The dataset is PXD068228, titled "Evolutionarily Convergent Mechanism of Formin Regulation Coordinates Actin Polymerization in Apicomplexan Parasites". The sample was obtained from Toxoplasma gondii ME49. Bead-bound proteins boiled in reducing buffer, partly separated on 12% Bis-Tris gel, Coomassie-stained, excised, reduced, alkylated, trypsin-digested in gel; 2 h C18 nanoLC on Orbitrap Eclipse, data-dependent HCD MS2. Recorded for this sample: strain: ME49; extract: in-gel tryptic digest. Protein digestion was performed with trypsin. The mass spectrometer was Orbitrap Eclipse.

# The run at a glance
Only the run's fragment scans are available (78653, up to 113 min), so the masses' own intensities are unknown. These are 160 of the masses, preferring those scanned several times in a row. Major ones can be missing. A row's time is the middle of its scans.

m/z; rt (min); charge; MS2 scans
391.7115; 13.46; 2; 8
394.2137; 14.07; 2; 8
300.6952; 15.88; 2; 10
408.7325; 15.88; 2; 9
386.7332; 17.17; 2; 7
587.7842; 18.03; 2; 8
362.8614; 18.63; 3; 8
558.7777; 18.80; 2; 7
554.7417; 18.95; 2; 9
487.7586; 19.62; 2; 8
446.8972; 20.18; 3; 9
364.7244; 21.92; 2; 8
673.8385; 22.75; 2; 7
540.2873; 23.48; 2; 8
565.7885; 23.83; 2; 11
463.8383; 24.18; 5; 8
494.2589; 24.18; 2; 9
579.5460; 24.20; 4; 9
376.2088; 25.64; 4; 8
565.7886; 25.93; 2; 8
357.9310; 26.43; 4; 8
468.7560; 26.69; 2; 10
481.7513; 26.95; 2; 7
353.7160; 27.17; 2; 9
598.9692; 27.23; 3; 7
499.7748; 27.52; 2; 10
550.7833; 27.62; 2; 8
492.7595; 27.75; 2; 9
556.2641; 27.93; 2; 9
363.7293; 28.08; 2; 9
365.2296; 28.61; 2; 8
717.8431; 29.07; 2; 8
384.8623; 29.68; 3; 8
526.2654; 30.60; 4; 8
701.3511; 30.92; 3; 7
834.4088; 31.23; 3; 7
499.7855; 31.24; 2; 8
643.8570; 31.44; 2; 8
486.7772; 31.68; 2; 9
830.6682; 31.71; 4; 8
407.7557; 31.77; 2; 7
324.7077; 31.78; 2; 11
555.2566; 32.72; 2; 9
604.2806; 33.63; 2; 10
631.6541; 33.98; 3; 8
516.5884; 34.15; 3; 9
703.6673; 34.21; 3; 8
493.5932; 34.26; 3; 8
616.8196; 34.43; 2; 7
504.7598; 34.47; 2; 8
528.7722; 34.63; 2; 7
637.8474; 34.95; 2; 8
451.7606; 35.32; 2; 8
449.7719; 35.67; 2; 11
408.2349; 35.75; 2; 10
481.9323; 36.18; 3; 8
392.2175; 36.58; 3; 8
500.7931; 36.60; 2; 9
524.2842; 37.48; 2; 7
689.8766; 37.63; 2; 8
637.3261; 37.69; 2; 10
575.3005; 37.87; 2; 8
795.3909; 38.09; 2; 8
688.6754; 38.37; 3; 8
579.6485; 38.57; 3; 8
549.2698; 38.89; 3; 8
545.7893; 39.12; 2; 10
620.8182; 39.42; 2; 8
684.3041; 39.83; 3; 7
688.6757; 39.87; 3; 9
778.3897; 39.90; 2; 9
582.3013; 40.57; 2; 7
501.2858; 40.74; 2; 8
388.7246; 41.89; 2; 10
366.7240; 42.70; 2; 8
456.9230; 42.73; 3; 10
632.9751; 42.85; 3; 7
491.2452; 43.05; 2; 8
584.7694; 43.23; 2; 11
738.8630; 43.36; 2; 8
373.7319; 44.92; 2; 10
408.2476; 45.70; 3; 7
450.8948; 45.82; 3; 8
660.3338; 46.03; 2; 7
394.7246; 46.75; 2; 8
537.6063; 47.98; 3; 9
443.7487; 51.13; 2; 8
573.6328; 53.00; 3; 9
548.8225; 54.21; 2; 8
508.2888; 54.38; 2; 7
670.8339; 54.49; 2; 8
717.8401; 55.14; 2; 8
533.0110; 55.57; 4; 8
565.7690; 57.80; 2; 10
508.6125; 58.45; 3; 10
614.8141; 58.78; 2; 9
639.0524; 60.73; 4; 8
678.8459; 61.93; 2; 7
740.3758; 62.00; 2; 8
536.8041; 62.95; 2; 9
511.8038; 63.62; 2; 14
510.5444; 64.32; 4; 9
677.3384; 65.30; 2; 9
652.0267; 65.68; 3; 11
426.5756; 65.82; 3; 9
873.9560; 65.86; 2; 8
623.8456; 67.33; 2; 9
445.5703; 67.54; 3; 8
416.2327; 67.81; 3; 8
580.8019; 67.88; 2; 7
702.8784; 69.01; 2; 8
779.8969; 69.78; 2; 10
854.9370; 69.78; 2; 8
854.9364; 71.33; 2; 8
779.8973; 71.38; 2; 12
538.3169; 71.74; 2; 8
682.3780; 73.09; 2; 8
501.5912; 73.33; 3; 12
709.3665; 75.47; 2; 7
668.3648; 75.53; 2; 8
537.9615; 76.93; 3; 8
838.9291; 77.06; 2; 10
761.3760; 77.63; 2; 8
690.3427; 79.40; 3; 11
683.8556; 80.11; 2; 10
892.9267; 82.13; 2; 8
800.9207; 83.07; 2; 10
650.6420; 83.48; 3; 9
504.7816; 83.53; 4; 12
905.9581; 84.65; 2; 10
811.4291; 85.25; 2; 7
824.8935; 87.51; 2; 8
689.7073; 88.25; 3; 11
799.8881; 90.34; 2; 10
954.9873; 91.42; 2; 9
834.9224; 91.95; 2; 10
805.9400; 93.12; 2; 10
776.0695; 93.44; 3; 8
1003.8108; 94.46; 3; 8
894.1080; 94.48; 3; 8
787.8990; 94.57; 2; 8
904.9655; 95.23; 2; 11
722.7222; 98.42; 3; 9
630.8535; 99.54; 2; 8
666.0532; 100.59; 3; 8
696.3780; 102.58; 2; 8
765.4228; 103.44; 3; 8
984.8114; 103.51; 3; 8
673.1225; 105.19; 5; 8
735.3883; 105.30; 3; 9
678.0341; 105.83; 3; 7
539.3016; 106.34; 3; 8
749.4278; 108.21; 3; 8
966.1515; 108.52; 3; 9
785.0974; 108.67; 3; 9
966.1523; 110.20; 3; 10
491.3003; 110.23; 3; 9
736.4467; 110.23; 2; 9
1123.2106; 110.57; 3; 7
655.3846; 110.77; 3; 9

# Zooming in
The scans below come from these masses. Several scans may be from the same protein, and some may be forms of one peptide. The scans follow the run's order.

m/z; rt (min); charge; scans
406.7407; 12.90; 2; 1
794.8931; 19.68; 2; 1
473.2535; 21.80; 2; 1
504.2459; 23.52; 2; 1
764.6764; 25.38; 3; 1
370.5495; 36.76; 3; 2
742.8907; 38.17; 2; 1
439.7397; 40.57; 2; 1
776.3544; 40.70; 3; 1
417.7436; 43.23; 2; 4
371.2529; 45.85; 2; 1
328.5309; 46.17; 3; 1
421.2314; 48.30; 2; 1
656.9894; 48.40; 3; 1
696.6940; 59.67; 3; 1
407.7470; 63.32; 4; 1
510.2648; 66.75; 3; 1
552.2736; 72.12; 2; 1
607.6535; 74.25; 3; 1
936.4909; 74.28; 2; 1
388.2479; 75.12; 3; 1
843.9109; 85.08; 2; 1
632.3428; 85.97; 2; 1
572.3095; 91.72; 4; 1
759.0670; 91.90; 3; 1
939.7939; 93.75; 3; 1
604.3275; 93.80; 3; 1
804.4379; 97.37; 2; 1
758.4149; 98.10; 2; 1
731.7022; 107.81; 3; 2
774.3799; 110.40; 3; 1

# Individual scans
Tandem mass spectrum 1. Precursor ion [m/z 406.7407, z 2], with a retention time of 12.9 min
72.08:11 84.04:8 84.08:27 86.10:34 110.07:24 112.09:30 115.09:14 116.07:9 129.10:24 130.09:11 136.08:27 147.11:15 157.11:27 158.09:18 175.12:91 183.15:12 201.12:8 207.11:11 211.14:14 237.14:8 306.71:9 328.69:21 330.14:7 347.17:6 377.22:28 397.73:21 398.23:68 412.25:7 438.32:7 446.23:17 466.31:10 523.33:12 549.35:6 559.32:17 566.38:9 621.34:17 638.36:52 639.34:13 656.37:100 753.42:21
Fragment matches: 72.08 = imm V | 86.10 = imm L/I | 112.09 = imm R-NH3 | 157.11 = y1-H2O | 158.09 = y1-NH3 | 175.12 = y1 | 183.15 = int. PL-CO | 211.14 = int. PL | 237.14 = b2-NH3 | 328.69 = y6++ | 330.14 = y3-NH3 | 347.17 = y3 | 397.73 = p-H2O++ | 398.23 = p-NH3++ | 438.32 = a4 | 446.23 = y4 | 466.31 = b4 | 523.33 = b5 | 559.32 = y5 | 621.34 = b6-NH3 | 638.36 = b6 | 639.34 = y6-NH3 | 656.37 = y6
Candidates, best first: {"RPLVGDR": 0.99}
Source protein: RRP12 HEAT domain-containing protein (TGME49_202980, S8GNM8)

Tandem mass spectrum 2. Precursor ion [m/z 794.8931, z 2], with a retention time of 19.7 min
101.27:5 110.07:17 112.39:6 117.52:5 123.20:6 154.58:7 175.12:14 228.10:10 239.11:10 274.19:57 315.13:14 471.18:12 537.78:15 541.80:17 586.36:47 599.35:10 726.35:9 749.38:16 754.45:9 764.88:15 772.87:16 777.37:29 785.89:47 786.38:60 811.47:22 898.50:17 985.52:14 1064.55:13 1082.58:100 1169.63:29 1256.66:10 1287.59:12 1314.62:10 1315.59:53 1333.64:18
Fragment matches: 228.10 = b3-H2O | 315.13 = b4-H2O | 541.80 = y12++ | 586.36 = y6 | 754.45 = y8 | 785.89 = p-H2O++ | 786.38 = p-NH3++ | 811.47 = y9 | 898.50 = y10 | 985.52 = y11 | 1082.58 = y12 | 1169.63 = y13 | 1256.66 = y14
Candidates, best first: {"ASSSSSPSSGPAPGTIAK": 0.90}
Source protein: Endonuclease/exonuclease/phosphatase family protein (TGME49_232310, A0A125YHJ1)

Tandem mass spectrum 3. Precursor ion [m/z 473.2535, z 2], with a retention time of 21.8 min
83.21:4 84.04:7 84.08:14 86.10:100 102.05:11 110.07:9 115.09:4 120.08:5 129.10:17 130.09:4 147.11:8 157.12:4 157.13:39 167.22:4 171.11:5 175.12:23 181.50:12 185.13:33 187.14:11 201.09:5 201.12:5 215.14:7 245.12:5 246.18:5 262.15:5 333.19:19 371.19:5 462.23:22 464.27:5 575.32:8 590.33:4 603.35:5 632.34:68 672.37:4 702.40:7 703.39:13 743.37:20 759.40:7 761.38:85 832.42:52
Fragment matches: 84.04 = imm E-H2O | 86.10 = imm L/I | 102.05 = imm E | 157.13 = a2 | 171.11 = int. GL | 175.12 = y1 | 185.13 = b2 | 201.09 = int. AE | 245.12 = y2-NH3 | 262.15 = y2 | 333.19 = y3 | 371.19 = b4 | 462.23 = y4 | 575.32 = y5 | 632.34 = y6 | 743.37 = y7-H2O | 761.38 = y7 | 832.42 = y8
Candidates, best first: {"LAEGLEASR": 0.99}
Source protein: RRP12 HEAT domain-containing protein (TGME49_202980, S8GNM8)

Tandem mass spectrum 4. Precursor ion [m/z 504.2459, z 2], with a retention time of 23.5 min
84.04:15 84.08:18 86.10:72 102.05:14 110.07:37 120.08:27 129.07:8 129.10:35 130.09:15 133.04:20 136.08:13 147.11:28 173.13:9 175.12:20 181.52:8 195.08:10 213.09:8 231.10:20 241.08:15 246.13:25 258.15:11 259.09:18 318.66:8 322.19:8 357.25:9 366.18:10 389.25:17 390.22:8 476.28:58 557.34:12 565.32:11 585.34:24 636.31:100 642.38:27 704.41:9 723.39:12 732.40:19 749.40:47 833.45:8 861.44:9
Fragment matches: 84.04 = imm E-H2O | 86.10 = imm L/I | 102.05 = a1 | 133.04 = imm C(cam) | 175.12 = y1 | 231.10 = a2 | 241.08 = b2-H2O | 259.09 = b2 | 318.66 = y5++ | 389.25 = y3 | 476.28 = y4 | 636.31 = y5 | 749.40 = y6
Candidates, best first: {"EEIC[+57.0215]STIR": 0.99}
Source protein: RRP12 HEAT domain-containing protein (TGME49_202980, S8GNM8)

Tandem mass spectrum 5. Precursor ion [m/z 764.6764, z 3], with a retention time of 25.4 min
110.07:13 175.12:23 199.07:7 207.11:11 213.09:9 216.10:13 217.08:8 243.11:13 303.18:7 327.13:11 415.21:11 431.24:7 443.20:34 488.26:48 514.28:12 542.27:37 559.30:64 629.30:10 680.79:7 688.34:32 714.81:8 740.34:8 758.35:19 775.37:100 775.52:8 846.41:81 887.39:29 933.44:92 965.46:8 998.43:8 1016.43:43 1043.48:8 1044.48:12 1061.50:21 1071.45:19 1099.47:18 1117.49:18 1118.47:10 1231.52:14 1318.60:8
Fragment matches: 110.07 = imm H | 175.12 = y1 | 199.07 = int. SE-H2O | 207.11 = a2 | 216.10 = int. TN | 217.08 = int. SE | 243.11 = int. NQ | 303.18 = y2 | 415.21 = a4 | 431.24 = y3 | 443.20 = b4 | 488.26 = y4 | 514.28 = a5 | 542.27 = b5 | 559.30 = y5 | 629.30 = b6 | 688.34 = y6 | 714.81 = b13-H2O++ | 740.34 = b7-H2O | 758.35 = b7 | 775.37 = y7 | 846.41 = y8 | 887.39 = b8 | 933.44 = y9 | 998.43 = b9-H2O | 1016.43 = b9 | 1061.50 = y10 | 1099.47 = b10-H2O | 1117.49 = b10 | 1231.52 = b11
Candidates, best first: {"SFAHVSEEETNQSASEAGQQR": 0.99}
Source protein: Endonuclease/exonuclease/phosphatase family protein (TGME49_232310, A0A125YHJ1)

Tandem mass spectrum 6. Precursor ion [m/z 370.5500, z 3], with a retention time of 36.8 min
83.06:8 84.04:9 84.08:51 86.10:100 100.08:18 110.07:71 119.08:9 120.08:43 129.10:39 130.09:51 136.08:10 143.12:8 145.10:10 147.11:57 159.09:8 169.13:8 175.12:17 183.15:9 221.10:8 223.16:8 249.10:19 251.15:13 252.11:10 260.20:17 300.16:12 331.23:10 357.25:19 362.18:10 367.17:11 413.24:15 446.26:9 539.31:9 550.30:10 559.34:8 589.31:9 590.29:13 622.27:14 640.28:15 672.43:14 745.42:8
Fragment matches: 84.04 = imm Q-NH3 | 84.08 = imm K-NH3 | 86.10 = imm L/I | 110.07 = imm H | 129.10 = y1-H2O | 130.09 = y1-NH3 | 145.10 = a2 | 147.11 = y1 | 223.16 = int. HL-CO | 251.15 = int. HL | 260.20 = y2 | 300.16 = int. LDA | 331.23 = y3 | 367.17 = int. TQH | 413.24 = int. LLDA | 446.26 = y4 | 559.34 = y5 | 672.43 = y6
Candidates, best first: {"ATQHLLDAIK": 0.99}
Source protein: RRP12 HEAT domain-containing protein (TGME49_202980, S8GNM8)

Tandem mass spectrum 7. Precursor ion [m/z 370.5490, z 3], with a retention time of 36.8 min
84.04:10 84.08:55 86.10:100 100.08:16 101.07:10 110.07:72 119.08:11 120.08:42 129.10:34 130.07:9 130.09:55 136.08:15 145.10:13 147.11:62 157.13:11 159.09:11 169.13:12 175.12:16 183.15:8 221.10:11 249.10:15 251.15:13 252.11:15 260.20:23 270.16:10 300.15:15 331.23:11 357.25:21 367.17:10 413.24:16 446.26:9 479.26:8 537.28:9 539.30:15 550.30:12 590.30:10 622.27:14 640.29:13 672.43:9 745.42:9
Same precursor as scan 6 and at about the same time. Shared peaks include scan 6's y1, y2, y3, y4 and y6.
Fragment matches: 84.04 = imm Q-NH3 | 84.08 = imm K-NH3 | 86.10 = imm L/I | 101.07 = imm Q | 110.07 = imm H | 129.10 = y1-H2O | 130.09 = y1-NH3 | 145.10 = a2 | 147.11 = y1 | 251.15 = int. HL | 260.20 = y2 | 300.15 = int. LDA | 331.23 = y3 | 367.17 = int. TQH | 413.24 = int. LLDA | 446.26 = y4 | 479.26 = int. HLLD | 672.43 = y6
Candidates, best first: {"ATQHLLDAIK": 0.99}
Source protein: RRP12 HEAT domain-containing protein (TGME49_202980, S8GNM8)

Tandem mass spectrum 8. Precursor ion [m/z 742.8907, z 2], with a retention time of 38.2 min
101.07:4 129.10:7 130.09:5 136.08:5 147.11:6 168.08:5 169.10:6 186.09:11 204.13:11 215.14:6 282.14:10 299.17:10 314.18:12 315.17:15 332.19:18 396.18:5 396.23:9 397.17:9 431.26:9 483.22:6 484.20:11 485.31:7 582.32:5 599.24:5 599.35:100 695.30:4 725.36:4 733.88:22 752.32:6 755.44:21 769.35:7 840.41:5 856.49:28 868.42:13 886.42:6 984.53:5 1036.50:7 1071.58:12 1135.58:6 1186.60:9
Fragment matches: 101.07 = a1 | 129.10 = y1-H2O | 130.09 = y1-NH3 | 147.11 = y1 | 168.08 = b2-H2O | 169.10 = int. PA | 186.09 = b2 | 204.13 = y2 | 282.14 = b3-NH3 | 299.17 = b3 | 314.18 = y3-H2O | 315.17 = y3-NH3 | 332.19 = y3 | 397.17 = b4-NH3 | 431.26 = y4 | 483.22 = b5-H2O | 484.20 = b5-NH3 | 582.32 = y6-NH3 | 599.35 = y6 | 733.88 = p-H2O++ | 755.44 = y8 | 769.35 = b8-H2O | 856.49 = y9 | 868.42 = b9-H2O | 886.42 = b9 | 984.53 = y10 | 1036.50 = b11-H2O | 1071.58 = y11 | 1135.58 = b12-H2O | 1186.60 = y12
Candidates, best first: {"QGLDSQTGVPAVQGK": 0.99}
Source protein: RRP12 HEAT domain-containing protein (TGME49_202980, S8GNM8)

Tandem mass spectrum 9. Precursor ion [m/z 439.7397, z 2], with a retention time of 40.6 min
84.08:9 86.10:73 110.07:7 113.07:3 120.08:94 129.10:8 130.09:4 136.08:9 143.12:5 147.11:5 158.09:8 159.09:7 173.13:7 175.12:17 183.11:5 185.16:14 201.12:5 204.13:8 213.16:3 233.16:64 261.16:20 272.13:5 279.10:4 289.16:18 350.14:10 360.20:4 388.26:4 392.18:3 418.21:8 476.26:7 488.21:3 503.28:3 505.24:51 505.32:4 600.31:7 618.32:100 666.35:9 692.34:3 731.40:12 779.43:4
Fragment matches: 86.10 = imm L/I | 120.08 = imm F | 158.09 = y1-NH3 | 173.13 = int. LS-CO | 175.12 = y1 | 183.11 = int. LS-H2O | 201.12 = int. LS | 233.16 = a2 | 261.16 = b2 | 272.13 = y3-NH3 | 289.16 = y3 | 418.21 = y4 | 488.21 = y5-NH3 | 505.24 = y5 | 600.31 = y6-H2O | 618.32 = y6 | 731.40 = y7
Candidates, best first: {"FLLSEGGR": 0.99}
Source protein: V-type proton ATPase subunit H (TGME49_208590, A0A125YWH0)

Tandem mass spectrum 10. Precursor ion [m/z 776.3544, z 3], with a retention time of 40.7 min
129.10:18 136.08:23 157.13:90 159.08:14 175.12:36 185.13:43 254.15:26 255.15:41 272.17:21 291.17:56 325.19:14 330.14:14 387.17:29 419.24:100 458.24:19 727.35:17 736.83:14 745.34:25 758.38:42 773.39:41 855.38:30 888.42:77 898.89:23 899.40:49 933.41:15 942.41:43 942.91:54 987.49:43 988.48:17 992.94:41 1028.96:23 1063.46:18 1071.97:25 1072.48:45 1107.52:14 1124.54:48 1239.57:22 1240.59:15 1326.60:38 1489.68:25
Fragment matches: 136.08 = imm Y | 157.13 = a2 | 159.08 = int. SA | 175.12 = y1 | 185.13 = b2 | 254.15 = b3-H2O | 272.17 = b3 | 325.19 = b4-H2O | 736.83 = y12-NH3++ | 745.34 = y12++ | 773.39 = y6 | 855.38 = y14++ | 888.42 = y7 | 898.89 = b17++ | 933.41 = y16-H2O++ | 942.41 = y16++ | 942.91 = y16++ 13C | 987.49 = y8 | 992.94 = y17++ | 1063.46 = y19-NH3++ | 1071.97 = y19++ | 1072.48 = y19++ 13C | 1107.52 = y9-NH3 | 1124.54 = y9 | 1239.57 = y10 | 1326.60 = y11 | 1489.68 = y12
Candidates, best first: {"ALSATSSGYYSDHVDQNEQVR": 0.99}
Source protein: V-type proton ATPase subunit H (TGME49_208590, A0A125YWH0)

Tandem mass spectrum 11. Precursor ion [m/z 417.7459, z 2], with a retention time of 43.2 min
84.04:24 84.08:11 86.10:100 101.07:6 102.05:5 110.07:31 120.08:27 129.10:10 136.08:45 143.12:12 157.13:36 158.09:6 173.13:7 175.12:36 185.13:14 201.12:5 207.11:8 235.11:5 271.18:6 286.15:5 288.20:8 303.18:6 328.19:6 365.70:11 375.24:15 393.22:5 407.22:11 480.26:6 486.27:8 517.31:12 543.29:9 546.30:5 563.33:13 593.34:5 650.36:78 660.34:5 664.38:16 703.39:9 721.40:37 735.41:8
Fragment matches: 86.10 = imm L/I | 120.08 = imm F | 143.12 = a2 | 158.09 = y1-NH3 | 175.12 = y1 | 271.18 = y2-NH3 | 288.20 = y2 | 517.31 = y5 | 664.38 = y6 | 735.41 = y7
Candidates, best first: {"VAFSAALR": 0.95}
Source protein: RRP12 HEAT domain-containing protein (TGME49_202980, S8GNM8)

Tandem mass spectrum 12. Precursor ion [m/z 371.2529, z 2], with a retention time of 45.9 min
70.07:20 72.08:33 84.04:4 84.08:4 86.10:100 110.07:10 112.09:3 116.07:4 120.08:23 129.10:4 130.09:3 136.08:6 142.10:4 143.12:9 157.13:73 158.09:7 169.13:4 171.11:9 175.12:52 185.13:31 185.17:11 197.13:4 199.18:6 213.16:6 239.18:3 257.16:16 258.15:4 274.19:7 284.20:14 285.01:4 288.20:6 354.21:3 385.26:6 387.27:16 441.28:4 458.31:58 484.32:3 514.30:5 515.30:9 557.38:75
Fragment matches: 72.08 = imm V | 86.10 = imm L/I | 112.09 = imm R-NH3 | 143.12 = int. VA-CO | 157.13 = a2 | 158.09 = y1-NH3 | 171.11 = int. VA | 175.12 = y1 | 185.13 = b2 | 185.17 = int. LV-CO | 213.16 = int. LV | 257.16 = y2-NH3 | 274.19 = y2 | 284.20 = b3 | 387.27 = y3 | 441.28 = y4-NH3 | 458.31 = y4 | 557.38 = y5
Candidates, best first: {"ALVALVR": 0.85}
Source protein: V-type proton ATPase subunit H (TGME49_208590, A0A125YWH0)

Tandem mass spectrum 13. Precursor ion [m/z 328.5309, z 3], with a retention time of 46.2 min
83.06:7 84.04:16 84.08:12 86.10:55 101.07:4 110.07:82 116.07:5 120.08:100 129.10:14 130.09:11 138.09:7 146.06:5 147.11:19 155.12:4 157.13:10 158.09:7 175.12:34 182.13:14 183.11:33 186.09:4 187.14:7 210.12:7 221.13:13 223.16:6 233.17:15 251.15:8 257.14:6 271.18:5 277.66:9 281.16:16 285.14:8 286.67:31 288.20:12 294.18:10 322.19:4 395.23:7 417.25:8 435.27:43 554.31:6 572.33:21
Fragment matches: 84.04 = imm Q-NH3 | 86.10 = imm L/I | 101.07 = a1 | 110.07 = imm H | 120.08 = imm F | 158.09 = y1-NH3 | 175.12 = y1 | 210.12 = b2-H2O | 223.16 = int. LH-CO | 251.15 = int. LH | 257.14 = int. HF-CO | 271.18 = a3 | 281.16 = b3-H2O | 285.14 = int. HF | 286.67 = y4++ | 288.20 = y2 | 322.19 = int. ALH | 395.23 = b4-NH3 | 435.27 = y3 | 572.33 = y4
Candidates, best first: {"QVALHFLR": 0.99}
Source protein: RRP12 HEAT domain-containing protein (TGME49_202980, S8GNM8)

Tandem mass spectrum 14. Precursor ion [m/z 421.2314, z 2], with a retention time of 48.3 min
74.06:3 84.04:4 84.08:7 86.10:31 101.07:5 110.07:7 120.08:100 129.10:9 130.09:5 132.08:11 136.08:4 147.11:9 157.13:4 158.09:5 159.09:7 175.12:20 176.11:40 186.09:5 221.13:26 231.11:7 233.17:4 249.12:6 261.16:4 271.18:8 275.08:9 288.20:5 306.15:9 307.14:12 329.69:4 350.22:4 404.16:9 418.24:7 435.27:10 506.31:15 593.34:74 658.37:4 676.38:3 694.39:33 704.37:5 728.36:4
Fragment matches: 74.06 = imm T | 86.10 = imm L/I | 120.08 = imm F | 158.09 = y1-NH3 | 175.12 = y1 | 221.13 = a2 | 231.11 = b2-H2O | 233.17 = int. FL-CO | 249.12 = b2 | 261.16 = int. FL | 271.18 = y2-NH3 | 288.20 = y2 | 306.15 = int. SAF | 418.24 = y3-NH3 | 435.27 = y3 | 506.31 = y4 | 593.34 = y5 | 676.38 = y6-H2O | 694.39 = y6
Candidates, best first: {"FTSAFLR": 0.99}
Source protein: RRP12 HEAT domain-containing protein (TGME49_202980, S8GNM8)

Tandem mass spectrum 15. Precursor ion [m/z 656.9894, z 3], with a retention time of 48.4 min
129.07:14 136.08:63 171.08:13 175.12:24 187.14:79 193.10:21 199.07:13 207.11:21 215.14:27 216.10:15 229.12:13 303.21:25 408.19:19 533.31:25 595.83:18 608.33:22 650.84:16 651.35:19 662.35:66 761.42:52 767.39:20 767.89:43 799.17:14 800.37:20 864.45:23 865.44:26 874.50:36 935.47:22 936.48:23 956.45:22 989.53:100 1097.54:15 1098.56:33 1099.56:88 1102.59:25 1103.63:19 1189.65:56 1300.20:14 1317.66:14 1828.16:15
Fragment matches: 129.07 = b2 | 136.08 = imm Y | 175.12 = y1 | 216.10 = b3 | 229.12 = int. ID | 303.21 = y2 | 533.31 = y4 | 650.84 = y11-NH3++ | 651.35 = y11-NH3++ 13C | 662.35 = y5 | 761.42 = y6 | 767.39 = y13++ | 874.50 = y7 | 989.53 = y8 | 1189.65 = y10
Candidates, best first: {"AGSGYSEQSIDLVETEKR": 0.99}
Source protein: RRP12 HEAT domain-containing protein (TGME49_202980, S8GNM8)

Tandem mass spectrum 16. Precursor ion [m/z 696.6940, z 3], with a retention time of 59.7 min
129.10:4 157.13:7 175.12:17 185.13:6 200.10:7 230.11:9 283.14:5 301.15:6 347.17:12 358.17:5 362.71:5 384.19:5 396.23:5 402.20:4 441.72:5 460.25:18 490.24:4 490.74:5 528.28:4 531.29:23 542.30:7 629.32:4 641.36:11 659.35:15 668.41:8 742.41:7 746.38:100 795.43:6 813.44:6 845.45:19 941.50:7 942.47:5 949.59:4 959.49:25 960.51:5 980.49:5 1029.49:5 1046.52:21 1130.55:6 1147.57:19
Fragment matches: 157.13 = a2 | 175.12 = y1 | 185.13 = b2 | 200.10 = int. AQ | 230.11 = int. TQ | 283.14 = int. ATQ-H2O | 301.15 = int. ATQ | 347.17 = y3 | 358.17 = int. TQQ | 396.23 = b4-H2O | 402.20 = int. TAQT | 460.25 = y4 | 531.29 = y5 | 542.30 = b5 | 629.32 = y12-H2O++ | 641.36 = b6 | 659.35 = y6 | 742.41 = b7 | 746.38 = y7 | 795.43 = b8-H2O | 813.44 = b8 | 845.45 = y8 | 941.50 = b9 | 942.47 = y9-NH3 | 959.49 = y9 | 1029.49 = y10-NH3 | 1046.52 = y10 | 1130.55 = y11-NH3 | 1147.57 = y11
Candidates, best first: {"LATQQVTAQTSNVSQALGDR": 0.99}
Source protein: RRP12 HEAT domain-containing protein (TGME49_202980, S8GNM8)

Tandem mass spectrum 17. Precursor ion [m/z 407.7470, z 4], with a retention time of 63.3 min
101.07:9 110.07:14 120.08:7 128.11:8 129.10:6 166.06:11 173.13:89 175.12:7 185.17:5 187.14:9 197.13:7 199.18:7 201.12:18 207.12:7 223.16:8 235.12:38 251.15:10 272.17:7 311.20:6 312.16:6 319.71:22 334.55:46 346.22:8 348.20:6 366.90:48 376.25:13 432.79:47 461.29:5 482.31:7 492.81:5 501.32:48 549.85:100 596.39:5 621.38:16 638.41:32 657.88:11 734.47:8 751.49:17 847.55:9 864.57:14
Fragment matches: 110.07 = imm H | 173.13 = a2 | 175.12 = y1 | 201.12 = b2 | 207.12 = int. PH-CO | 223.16 = int. HL-CO | 235.12 = int. PH | 251.15 = int. HL | 272.17 = y2 | 311.20 = y5-NH3++ | 319.71 = y5++ | 334.55 = y8+++ | 348.20 = int. PHL | 366.90 = y9+++ | 376.25 = y6++ | 432.79 = y7++ | 461.29 = int. PHLL | 492.81 = y8-NH3++ | 501.32 = y8++ | 549.85 = y9++ | 621.38 = y5-NH3 | 638.41 = y5 | 657.88 = y11++ | 734.47 = y6-NH3 | 751.49 = y6 | 847.55 = y7-NH3 | 864.57 = y7
Candidates, best first: {"TVLTDPHLLPIRPR": 0.99}
Source protein: RRP12 HEAT domain-containing protein (TGME49_202980, S8GNM8)

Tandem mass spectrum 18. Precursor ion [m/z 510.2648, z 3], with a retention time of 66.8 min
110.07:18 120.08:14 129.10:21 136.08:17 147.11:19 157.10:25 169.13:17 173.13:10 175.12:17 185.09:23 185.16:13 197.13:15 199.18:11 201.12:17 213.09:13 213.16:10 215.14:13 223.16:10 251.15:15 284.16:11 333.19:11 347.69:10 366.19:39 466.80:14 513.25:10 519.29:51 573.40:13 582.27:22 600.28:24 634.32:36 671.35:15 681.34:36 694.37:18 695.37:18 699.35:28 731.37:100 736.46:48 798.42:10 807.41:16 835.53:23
Fragment matches: 110.07 = imm H | 120.08 = imm F | 169.13 = int. VP-CO | 175.12 = y1 | 185.09 = int. PD-CO | 197.13 = int. VP | 213.09 = int. PD | 223.16 = a2 | 251.15 = b2 | 333.19 = y3 | 366.19 = y7++ | 513.25 = b4 | 519.29 = y5 | 582.27 = b5-H2O | 600.28 = b5 | 634.32 = y6 | 671.35 = a6 | 681.34 = b6-H2O | 699.35 = b6 | 731.37 = y7 | 798.42 = b7
Candidates, best first: {"HLDFSVVPDSVASR": 0.99}
Source protein: RRP12 HEAT domain-containing protein (TGME49_202980, S8GNM8)

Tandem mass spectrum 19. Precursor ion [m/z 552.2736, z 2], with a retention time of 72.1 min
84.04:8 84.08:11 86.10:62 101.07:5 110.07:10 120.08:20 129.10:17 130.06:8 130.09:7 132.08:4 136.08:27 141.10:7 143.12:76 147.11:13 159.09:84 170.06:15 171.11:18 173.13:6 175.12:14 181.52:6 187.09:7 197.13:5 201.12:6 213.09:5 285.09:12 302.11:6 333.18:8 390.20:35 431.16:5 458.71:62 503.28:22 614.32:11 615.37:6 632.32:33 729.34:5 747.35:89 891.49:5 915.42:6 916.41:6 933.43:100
Fragment matches: 84.04 = imm E-H2O | 84.08 = imm K-NH3 | 86.10 = imm L/I | 129.10 = y1-H2O | 130.09 = y1-NH3 | 143.12 = a2 | 147.11 = y1 | 159.09 = imm W | 171.11 = b2 | 302.11 = int. WD | 333.18 = y3 | 390.20 = y4 | 431.16 = int. WDE | 458.71 = y8-NH3++ | 503.28 = y5 | 614.32 = y6-H2O | 632.32 = y6 | 729.34 = y7-H2O | 747.35 = y7 | 915.42 = y8-H2O | 916.41 = y8-NH3 | 933.43 = y8
Candidates, best first: {"GLWDELGGEK": 0.99}
Source protein: RRP12 HEAT domain-containing protein (TGME49_202980, S8GNM8)

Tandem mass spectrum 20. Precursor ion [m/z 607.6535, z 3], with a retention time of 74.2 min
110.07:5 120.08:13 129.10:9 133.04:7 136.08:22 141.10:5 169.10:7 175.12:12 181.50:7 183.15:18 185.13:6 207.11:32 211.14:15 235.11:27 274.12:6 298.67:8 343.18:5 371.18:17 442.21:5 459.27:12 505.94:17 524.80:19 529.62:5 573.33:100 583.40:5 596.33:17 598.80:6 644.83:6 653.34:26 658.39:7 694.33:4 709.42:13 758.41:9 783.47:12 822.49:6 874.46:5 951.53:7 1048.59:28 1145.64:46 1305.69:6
Fragment matches: 110.07 = imm H | 133.04 = imm C(cam) | 136.08 = imm Y | 141.10 = int. AP-CO | 169.10 = int. AP | 175.12 = y1 | 183.15 = int. PL-CO | 207.11 = a2 | 211.14 = int. PL | 235.11 = b2 | 274.12 = int. LC[+57.0215] | 298.67 = y5++ | 371.18 = int. PLC[+57.0215] | 442.21 = int. APLC[+57.0215] | 459.27 = y4 | 505.94 = y13+++ | 524.80 = y9++ | 529.62 = y14+++ | 573.33 = y10++ | 596.33 = y5 | 644.83 = y11-NH3++ | 653.34 = y11++ | 709.42 = y6 | 758.41 = y13++ | 822.49 = y7 | 951.53 = y8 | 1048.59 = y9 | 1145.64 = y10 | 1305.69 = y11
Candidates, best first: {"AYAPLC[+57.0215]PPELLHANVR": 0.99}
Source protein: RRP12 HEAT domain-containing protein (TGME49_202980, S8GNM8)

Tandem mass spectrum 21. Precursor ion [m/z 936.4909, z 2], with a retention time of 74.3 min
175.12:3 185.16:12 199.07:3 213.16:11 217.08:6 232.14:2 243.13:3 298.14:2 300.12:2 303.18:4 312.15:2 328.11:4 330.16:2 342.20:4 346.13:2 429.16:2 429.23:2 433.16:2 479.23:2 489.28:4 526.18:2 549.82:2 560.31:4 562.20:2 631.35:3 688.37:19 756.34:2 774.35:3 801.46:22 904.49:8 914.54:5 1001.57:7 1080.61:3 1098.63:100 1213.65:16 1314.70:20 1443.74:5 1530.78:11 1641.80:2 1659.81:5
Fragment matches: 175.12 = y1 | 185.16 = a2 | 199.07 = int. ES-H2O | 213.16 = b2 | 217.08 = int. ES | 232.14 = y2 | 243.13 = int. LE | 300.12 = int. DPS | 303.18 = y3 | 312.15 = int. LES-H2O | 328.11 = int. ESE-H2O | 330.16 = int. LES | 342.20 = b3 | 346.13 = int. ESE | 429.23 = b4 | 433.16 = int. SETD | 489.28 = y5 | 549.82 = y12++ | 560.31 = y6 | 631.35 = y7 | 688.37 = y8 | 756.34 = b7-H2O | 774.35 = b7 | 801.46 = y9 | 914.54 = y10 | 1001.57 = y11 | 1080.61 = y12-H2O | 1098.63 = y12 | 1213.65 = y13 | 1314.70 = y14 | 1443.74 = y15 | 1530.78 = y16 | 1641.80 = y17-H2O | 1659.81 = y17
Candidates, best first: {"VLESETDPSILGAASVAGR": 0.99}
Source protein: RRP12 HEAT domain-containing protein (TGME49_202980, S8GNM8)

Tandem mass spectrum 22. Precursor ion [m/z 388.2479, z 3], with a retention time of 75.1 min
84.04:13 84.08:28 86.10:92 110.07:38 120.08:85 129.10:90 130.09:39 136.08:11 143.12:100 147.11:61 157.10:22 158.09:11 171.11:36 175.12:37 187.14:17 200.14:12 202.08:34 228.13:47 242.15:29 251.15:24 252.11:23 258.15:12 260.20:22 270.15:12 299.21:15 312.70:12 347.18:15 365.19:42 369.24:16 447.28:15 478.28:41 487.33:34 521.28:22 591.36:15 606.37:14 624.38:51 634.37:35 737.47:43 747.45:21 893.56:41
Fragment matches: 84.08 = imm K-NH3 | 86.10 = imm L/I | 110.07 = imm H | 129.10 = a2 | 130.09 = y1-NH3 | 143.12 = int. GL-CO | 147.11 = y1 | 157.10 = b2 | 171.11 = int. GL | 187.14 = y3++ | 200.14 = int. NL-CO | 228.13 = int. NL | 251.15 = int. LH | 252.11 = int. HN | 260.20 = y2 | 312.70 = y5++ | 365.19 = int. LHN | 369.24 = y6++ | 447.28 = y8++ | 478.28 = int. LHNL | 487.33 = y4 | 624.38 = y5 | 737.47 = y6 | 893.56 = y8
Candidates, best first: {"VGLGVLHNLLK": 0.99}
Source protein: V-type proton ATPase subunit H (TGME49_208590, A0A125YWH0)

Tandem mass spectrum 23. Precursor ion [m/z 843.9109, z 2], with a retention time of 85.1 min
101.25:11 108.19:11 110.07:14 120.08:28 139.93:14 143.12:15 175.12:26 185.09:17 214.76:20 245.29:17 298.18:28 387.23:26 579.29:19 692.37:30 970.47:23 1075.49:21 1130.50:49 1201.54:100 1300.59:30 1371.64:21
Fragment matches: 120.08 = imm F | 175.12 = y1 | 185.09 = b2-H2O | 298.18 = b3-H2O | 387.23 = b4 | 579.29 = y5 | 692.37 = y6 | 970.47 = y8 | 1130.50 = y9 | 1201.54 = y10 | 1300.59 = y11 | 1371.64 = y12
Candidates, best first: {"TTLAVAC[+57.0215]YDLGEFAR": 0.99}
Source protein: V-type proton ATPase subunit H (TGME49_208590, A0A125YWH0)

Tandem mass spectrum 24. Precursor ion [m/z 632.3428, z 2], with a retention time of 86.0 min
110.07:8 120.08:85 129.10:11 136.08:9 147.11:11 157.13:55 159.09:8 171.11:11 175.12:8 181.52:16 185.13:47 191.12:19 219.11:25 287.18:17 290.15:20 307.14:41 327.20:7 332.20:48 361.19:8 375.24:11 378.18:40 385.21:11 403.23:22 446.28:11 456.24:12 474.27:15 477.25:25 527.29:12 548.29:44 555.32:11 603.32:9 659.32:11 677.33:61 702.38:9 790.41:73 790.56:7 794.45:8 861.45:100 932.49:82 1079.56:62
Fragment matches: 120.08 = imm F | 129.10 = y1-H2O | 147.11 = y1 | 157.13 = a2 | 171.11 = int. AV | 185.13 = b2 | 191.12 = int. FA-CO | 219.11 = int. FA | 290.15 = int. FAA | 307.14 = y2 | 332.20 = b3 | 375.24 = a4 | 378.18 = y3 | 385.21 = int. AALE | 403.23 = b4 | 446.28 = a5 | 474.27 = b5 | 477.25 = y4 | 548.29 = y5 | 659.32 = y6-H2O | 677.33 = y6 | 790.41 = y7 | 861.45 = y8 | 932.49 = y9 | 1079.56 = y10
Candidates, best first: {"ALFAALEAVAC[+57.0215]K": 0.99}
Source protein: RRP12 HEAT domain-containing protein (TGME49_202980, S8GNM8)

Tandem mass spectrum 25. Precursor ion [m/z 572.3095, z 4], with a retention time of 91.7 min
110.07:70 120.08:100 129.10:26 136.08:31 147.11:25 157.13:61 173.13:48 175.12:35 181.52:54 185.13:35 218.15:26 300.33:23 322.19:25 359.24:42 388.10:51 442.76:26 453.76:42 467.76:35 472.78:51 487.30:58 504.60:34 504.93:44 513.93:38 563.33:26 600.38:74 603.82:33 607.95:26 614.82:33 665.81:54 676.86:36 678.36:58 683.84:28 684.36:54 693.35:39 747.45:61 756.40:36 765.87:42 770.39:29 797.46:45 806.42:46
Fragment matches: 110.07 = imm H | 120.08 = imm F | 157.13 = int. LA-CO | 175.12 = y1 | 185.13 = int. LA | 359.24 = y3 | 442.76 = y7++ | 467.76 = b8++ | 487.30 = y4 | 513.93 = b13+++ | 600.38 = y5 | 614.82 = b10++ | 676.86 = y11++ | 684.36 = b6 | 693.35 = b12-NH3++ | 747.45 = y6 | 770.39 = b13++ | 797.46 = b7
Candidates, best first: {"LLGRDELHFFSSHFLQLAR": 0.99}
Source protein: RRP12 HEAT domain-containing protein (TGME49_202980, S8GNM8)

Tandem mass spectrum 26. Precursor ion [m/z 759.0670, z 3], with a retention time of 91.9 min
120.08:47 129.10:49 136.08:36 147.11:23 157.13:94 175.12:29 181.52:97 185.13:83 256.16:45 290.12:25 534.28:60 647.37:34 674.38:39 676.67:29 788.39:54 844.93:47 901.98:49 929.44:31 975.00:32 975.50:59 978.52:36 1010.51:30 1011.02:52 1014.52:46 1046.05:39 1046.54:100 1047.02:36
Fragment matches: 129.10 = y1-H2O | 147.11 = y1 | 157.13 = a2 | 185.13 = b2 | 256.16 = b3 | 290.12 = int. AAM[+15.9949] | 534.28 = y5 | 647.37 = y6 | 788.39 = y14++ | 844.93 = y15++ | 975.00 = y17++ | 975.50 = y17++ 13C | 978.52 = y18-CH4SO++ | 1010.51 = y18++ | 1046.05 = y19++
Candidates, best first: {"ALAAM[+15.9949]LLGEKEDLEQLTQSAK": 0.90}
Source protein: RRP12 HEAT domain-containing protein (TGME49_202980, S8GNM8)

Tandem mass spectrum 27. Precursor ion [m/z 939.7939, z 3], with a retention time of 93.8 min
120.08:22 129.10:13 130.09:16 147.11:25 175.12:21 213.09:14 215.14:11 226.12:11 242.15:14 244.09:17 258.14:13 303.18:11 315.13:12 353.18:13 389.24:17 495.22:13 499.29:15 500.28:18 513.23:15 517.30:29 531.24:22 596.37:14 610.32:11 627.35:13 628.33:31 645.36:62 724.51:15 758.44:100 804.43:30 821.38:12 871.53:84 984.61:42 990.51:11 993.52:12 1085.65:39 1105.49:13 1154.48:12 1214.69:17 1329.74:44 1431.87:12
Fragment matches: 129.10 = y1-H2O | 130.09 = y1-NH3 | 147.11 = y1 | 215.14 = int. TL | 242.15 = int. LQ | 244.09 = int. EN | 258.14 = y2-H2O | 389.24 = y3 | 499.29 = y4-H2O | 500.28 = y4-NH3 | 513.23 = b6-H2O | 517.30 = y4 | 531.24 = b6 | 627.35 = y5-H2O | 628.33 = y5-NH3 | 645.36 = y5 | 758.44 = y6 | 871.53 = y7 | 984.61 = y8 | 1085.65 = y9 | 1214.69 = y10 | 1329.74 = y11
Candidates, best first: {"GETSGVTNQEEENLDETLLLQQLEK": 0.90}
Source protein: RRP12 HEAT domain-containing protein (TGME49_202980, S8GNM8)

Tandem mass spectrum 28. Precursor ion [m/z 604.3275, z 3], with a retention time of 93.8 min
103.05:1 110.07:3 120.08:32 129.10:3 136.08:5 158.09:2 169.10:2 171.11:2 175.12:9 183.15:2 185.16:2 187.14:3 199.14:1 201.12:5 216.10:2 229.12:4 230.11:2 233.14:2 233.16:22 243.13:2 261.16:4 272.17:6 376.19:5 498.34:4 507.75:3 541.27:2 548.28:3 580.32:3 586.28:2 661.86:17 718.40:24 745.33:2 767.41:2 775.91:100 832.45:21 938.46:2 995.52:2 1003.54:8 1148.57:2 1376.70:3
Fragment matches: 120.08 = imm F | 136.08 = imm Y | 158.09 = y1-NH3 | 175.12 = y1 | 201.12 = int. LD-CO | 229.12 = int. LD | 233.16 = a2 | 261.16 = b2 | 376.19 = b3 | 498.34 = y4 | 548.28 = int. DIYR | 580.32 = y9++ | 661.86 = y10++ | 718.40 = y11++ | 775.91 = y12++ | 832.45 = y13++ | 1003.54 = y8
Candidates, best first: {"FLDIYRPC[+57.0215]FTPLLR": 0.99}
Source protein: RRP12 HEAT domain-containing protein (TGME49_202980, S8GNM8)

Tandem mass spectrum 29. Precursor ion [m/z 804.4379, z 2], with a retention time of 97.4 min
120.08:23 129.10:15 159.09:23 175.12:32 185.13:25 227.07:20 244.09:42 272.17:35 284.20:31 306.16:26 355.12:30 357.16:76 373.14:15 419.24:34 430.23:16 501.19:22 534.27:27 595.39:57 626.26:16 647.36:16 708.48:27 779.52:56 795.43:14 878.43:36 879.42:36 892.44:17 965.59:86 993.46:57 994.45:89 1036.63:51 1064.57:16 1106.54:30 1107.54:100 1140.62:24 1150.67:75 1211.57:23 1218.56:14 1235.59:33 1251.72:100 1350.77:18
Fragment matches: 159.09 = imm W | 175.12 = y1 | 185.13 = int. AL | 272.17 = y2 | 357.16 = b3 | 595.39 = y5 | 626.26 = b6-NH3 | 708.48 = y6 | 779.52 = y7 | 795.43 = p-H2O++ | 965.59 = y8 | 1036.63 = y9 | 1150.67 = y10 | 1251.72 = y11
Candidates, best first: {"C[+57.0215]PVTNAWALPLLPR": 0.99}
Source protein: RRP12 HEAT domain-containing protein (TGME49_202980, S8GNM8)

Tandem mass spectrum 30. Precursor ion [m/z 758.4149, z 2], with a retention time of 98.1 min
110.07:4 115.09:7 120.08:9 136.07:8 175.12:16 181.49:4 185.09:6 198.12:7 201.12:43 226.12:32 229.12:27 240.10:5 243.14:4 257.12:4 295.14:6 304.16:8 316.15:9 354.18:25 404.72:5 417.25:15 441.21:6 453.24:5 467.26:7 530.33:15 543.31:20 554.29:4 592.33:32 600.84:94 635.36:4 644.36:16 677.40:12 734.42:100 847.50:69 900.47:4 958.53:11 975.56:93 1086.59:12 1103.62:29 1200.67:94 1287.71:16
Fragment matches: 120.08 = imm F | 175.12 = y1 | 185.09 = int. SP | 198.12 = int. PQ-CO | 201.12 = a2 | 226.12 = int. PQ | 229.12 = b2 | 257.12 = int. QQ | 304.16 = y2 | 316.15 = b3 | 354.18 = int. PQQ | 417.25 = y3 | 441.21 = int. SPQQ | 467.26 = int. PQQL | 530.33 = y4 | 543.31 = y9-H2O++ | 592.33 = y10-NH3++ | 600.84 = y10++ | 635.36 = y11-H2O++ | 644.36 = y11++ | 677.40 = y5 | 734.42 = y6 | 847.50 = y7 | 958.53 = y8-NH3 | 975.56 = y8 | 1086.59 = y9-NH3 | 1103.62 = y9 | 1200.67 = y10 | 1287.71 = y11
Candidates, best first: {"DLSPQQLGFLLER": 0.99}
Source protein: RRP12 HEAT domain-containing protein (TGME49_202980, S8GNM8)

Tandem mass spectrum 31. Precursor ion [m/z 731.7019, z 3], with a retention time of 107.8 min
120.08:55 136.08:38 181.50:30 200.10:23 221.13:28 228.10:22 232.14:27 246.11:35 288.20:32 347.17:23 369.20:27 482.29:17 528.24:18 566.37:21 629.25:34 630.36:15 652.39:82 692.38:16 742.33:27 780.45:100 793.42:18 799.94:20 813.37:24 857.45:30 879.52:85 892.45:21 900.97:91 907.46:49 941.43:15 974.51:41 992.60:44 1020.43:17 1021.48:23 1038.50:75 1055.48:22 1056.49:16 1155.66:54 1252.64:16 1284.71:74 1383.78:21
Fragment matches: 120.08 = imm F | 136.08 = imm Y | 228.10 = b3-H2O | 232.14 = y2 | 246.11 = b3 | 369.20 = y3 | 482.29 = y4 | 652.39 = y6 | 780.45 = y7 | 799.94 = y14++ | 857.45 = y15++ | 879.52 = y8 | 892.45 = y16-NH3++ | 900.97 = y16++ | 974.51 = y17++ | 992.60 = y9 | 1020.43 = b10-H2O | 1155.66 = y10 | 1284.71 = y11 | 1383.78 = y12
Candidates, best first: {"SGTFSDSQVEYLVQGLLHGR": 0.99}
Source protein: V-type proton ATPase subunit H (TGME49_208590, A0A125YWH0)

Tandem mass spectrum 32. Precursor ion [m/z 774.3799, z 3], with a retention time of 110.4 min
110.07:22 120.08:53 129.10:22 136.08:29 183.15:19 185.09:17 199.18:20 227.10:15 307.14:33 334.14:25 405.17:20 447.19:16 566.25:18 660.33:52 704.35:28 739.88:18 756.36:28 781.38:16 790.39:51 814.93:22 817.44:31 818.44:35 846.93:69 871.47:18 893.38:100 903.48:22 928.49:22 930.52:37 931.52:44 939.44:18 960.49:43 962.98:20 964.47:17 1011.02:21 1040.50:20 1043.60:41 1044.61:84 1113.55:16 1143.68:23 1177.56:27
Fragment matches: 110.07 = imm H | 129.10 = y1-H2O | 307.14 = y2 | 405.17 = y6-NH3++ | 566.25 = y4 | 739.88 = y12++ | 781.38 = y13-H2O++ | 790.39 = y13++ | 814.93 = y14-CH4SO++ | 846.93 = y14++ | 871.47 = y15-CH4SO++ | 903.48 = y15++ | 939.44 = y7 | 960.49 = y16++ | 1011.02 = y17++ | 1040.50 = y8 | 1177.56 = y9
Candidates, best first: {"GDQTNLLTTSLHTLLM[+15.9949]C[+57.0215]VC[+57.0215]K": 0.99}
Source protein: RRP12 HEAT domain-containing protein (TGME49_202980, S8GNM8)

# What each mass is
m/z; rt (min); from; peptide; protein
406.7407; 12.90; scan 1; RPLVGDR; RRP12 HEAT domain-containing protein (S8GNM8)
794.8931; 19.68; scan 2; ASSSSSPSSGPAPGTIAK; Endonuclease/exonuclease/phosphatase family protein (A0A125YHJ1)
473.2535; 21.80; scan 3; LAEGLEASR; RRP12 HEAT domain-containing protein (S8GNM8)
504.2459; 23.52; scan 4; EEIC[+57.0215]STIR; RRP12 HEAT domain-containing protein (S8GNM8)
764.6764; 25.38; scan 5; SFAHVSEEETNQSASEAGQQR; Endonuclease/exonuclease/phosphatase family protein (A0A125YHJ1)
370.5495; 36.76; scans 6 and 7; ATQHLLDAIK; RRP12 HEAT domain-containing protein (S8GNM8)
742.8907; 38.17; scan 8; QGLDSQTGVPAVQGK; RRP12 HEAT domain-containing protein (S8GNM8)
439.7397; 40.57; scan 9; FLLSEGGR; V-type proton ATPase subunit H (A0A125YWH0)
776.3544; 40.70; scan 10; ALSATSSGYYSDHVDQNEQVR; V-type proton ATPase subunit H (A0A125YWH0)
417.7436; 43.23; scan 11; VAFSAALR; RRP12 HEAT domain-containing protein (S8GNM8)
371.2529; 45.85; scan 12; ALVALVR; V-type proton ATPase subunit H (A0A125YWH0)
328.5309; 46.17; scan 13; QVALHFLR; RRP12 HEAT domain-containing protein (S8GNM8)
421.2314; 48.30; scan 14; FTSAFLR; RRP12 HEAT domain-containing protein (S8GNM8)
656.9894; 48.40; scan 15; AGSGYSEQSIDLVETEKR; RRP12 HEAT domain-containing protein (S8GNM8)
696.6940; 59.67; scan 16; LATQQVTAQTSNVSQALGDR; RRP12 HEAT domain-containing protein (S8GNM8)
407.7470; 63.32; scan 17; TVLTDPHLLPIRPR; RRP12 HEAT domain-containing protein (S8GNM8)
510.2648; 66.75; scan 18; HLDFSVVPDSVASR; RRP12 HEAT domain-containing protein (S8GNM8)
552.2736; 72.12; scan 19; GLWDELGGEK; RRP12 HEAT domain-containing protein (S8GNM8)
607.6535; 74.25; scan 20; AYAPLC[+57.0215]PPELLHANVR; RRP12 HEAT domain-containing protein (S8GNM8)
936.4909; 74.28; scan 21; VLESETDPSILGAASVAGR; RRP12 HEAT domain-containing protein (S8GNM8)
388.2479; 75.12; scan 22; VGLGVLHNLLK; V-type proton ATPase subunit H (A0A125YWH0)
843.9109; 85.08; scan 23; TTLAVAC[+57.0215]YDLGEFAR; V-type proton ATPase subunit H (A0A125YWH0)
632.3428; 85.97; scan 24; ALFAALEAVAC[+57.0215]K; RRP12 HEAT domain-containing protein (S8GNM8)
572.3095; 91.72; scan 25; LLGRDELHFFSSHFLQLAR; RRP12 HEAT domain-containing protein (S8GNM8)
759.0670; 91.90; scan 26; ALAAM[+15.9949]LLGEKEDLEQLTQSAK; RRP12 HEAT domain-containing protein (S8GNM8)
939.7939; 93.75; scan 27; GETSGVTNQEEENLDETLLLQQLEK; RRP12 HEAT domain-containing protein (S8GNM8)
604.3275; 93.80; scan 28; FLDIYRPC[+57.0215]FTPLLR; RRP12 HEAT domain-containing protein (S8GNM8)
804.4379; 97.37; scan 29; C[+57.0215]PVTNAWALPLLPR; RRP12 HEAT domain-containing protein (S8GNM8)
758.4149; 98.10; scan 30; DLSPQQLGFLLER; RRP12 HEAT domain-containing protein (S8GNM8)
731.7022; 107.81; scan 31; SGTFSDSQVEYLVQGLLHGR; V-type proton ATPase subunit H (A0A125YWH0)
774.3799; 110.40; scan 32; GDQTNLLTTSLHTLLM[+15.9949]C[+57.0215]VC[+57.0215]K; RRP12 HEAT domain-containing protein (S8GNM8)

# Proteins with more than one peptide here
- Scans 1, 3, 4, 6, 7, 8, 11, 13, 14, 15, 16, 17, 18, 19, 20, 21, 24, 25, 26, 27, 28, 29, 30 and 32: 23 peptides of RRP12 HEAT domain-containing protein (TGME49_202980, S8GNM8). These scans cover residues 121-155, 283-310, 332-345, 517-526, 583-607, 663-681, 714-734, 750-756, 781-794, 859-866, 872-885, 891-936, 1003-1010, 1100-1120, 1123-1148, 1150-1156 and 1220-1237 of its 1915 residues.
- Scans 2 and 5: 2 peptides of Endonuclease/exonuclease/phosphatase family protein (TGME49_232310, A0A125YHJ1). These scans cover residues 704-724 and 867-884 of its 978 residues.
- Scans 9, 10, 12, 22, 23 and 31: 6 peptides of V-type proton ATPase subunit H (TGME49_208590, A0A125YWH0). These scans cover residues 15-35, 102-108, 180-199, 204-211, 295-305 and 408-422 of its 475 residues.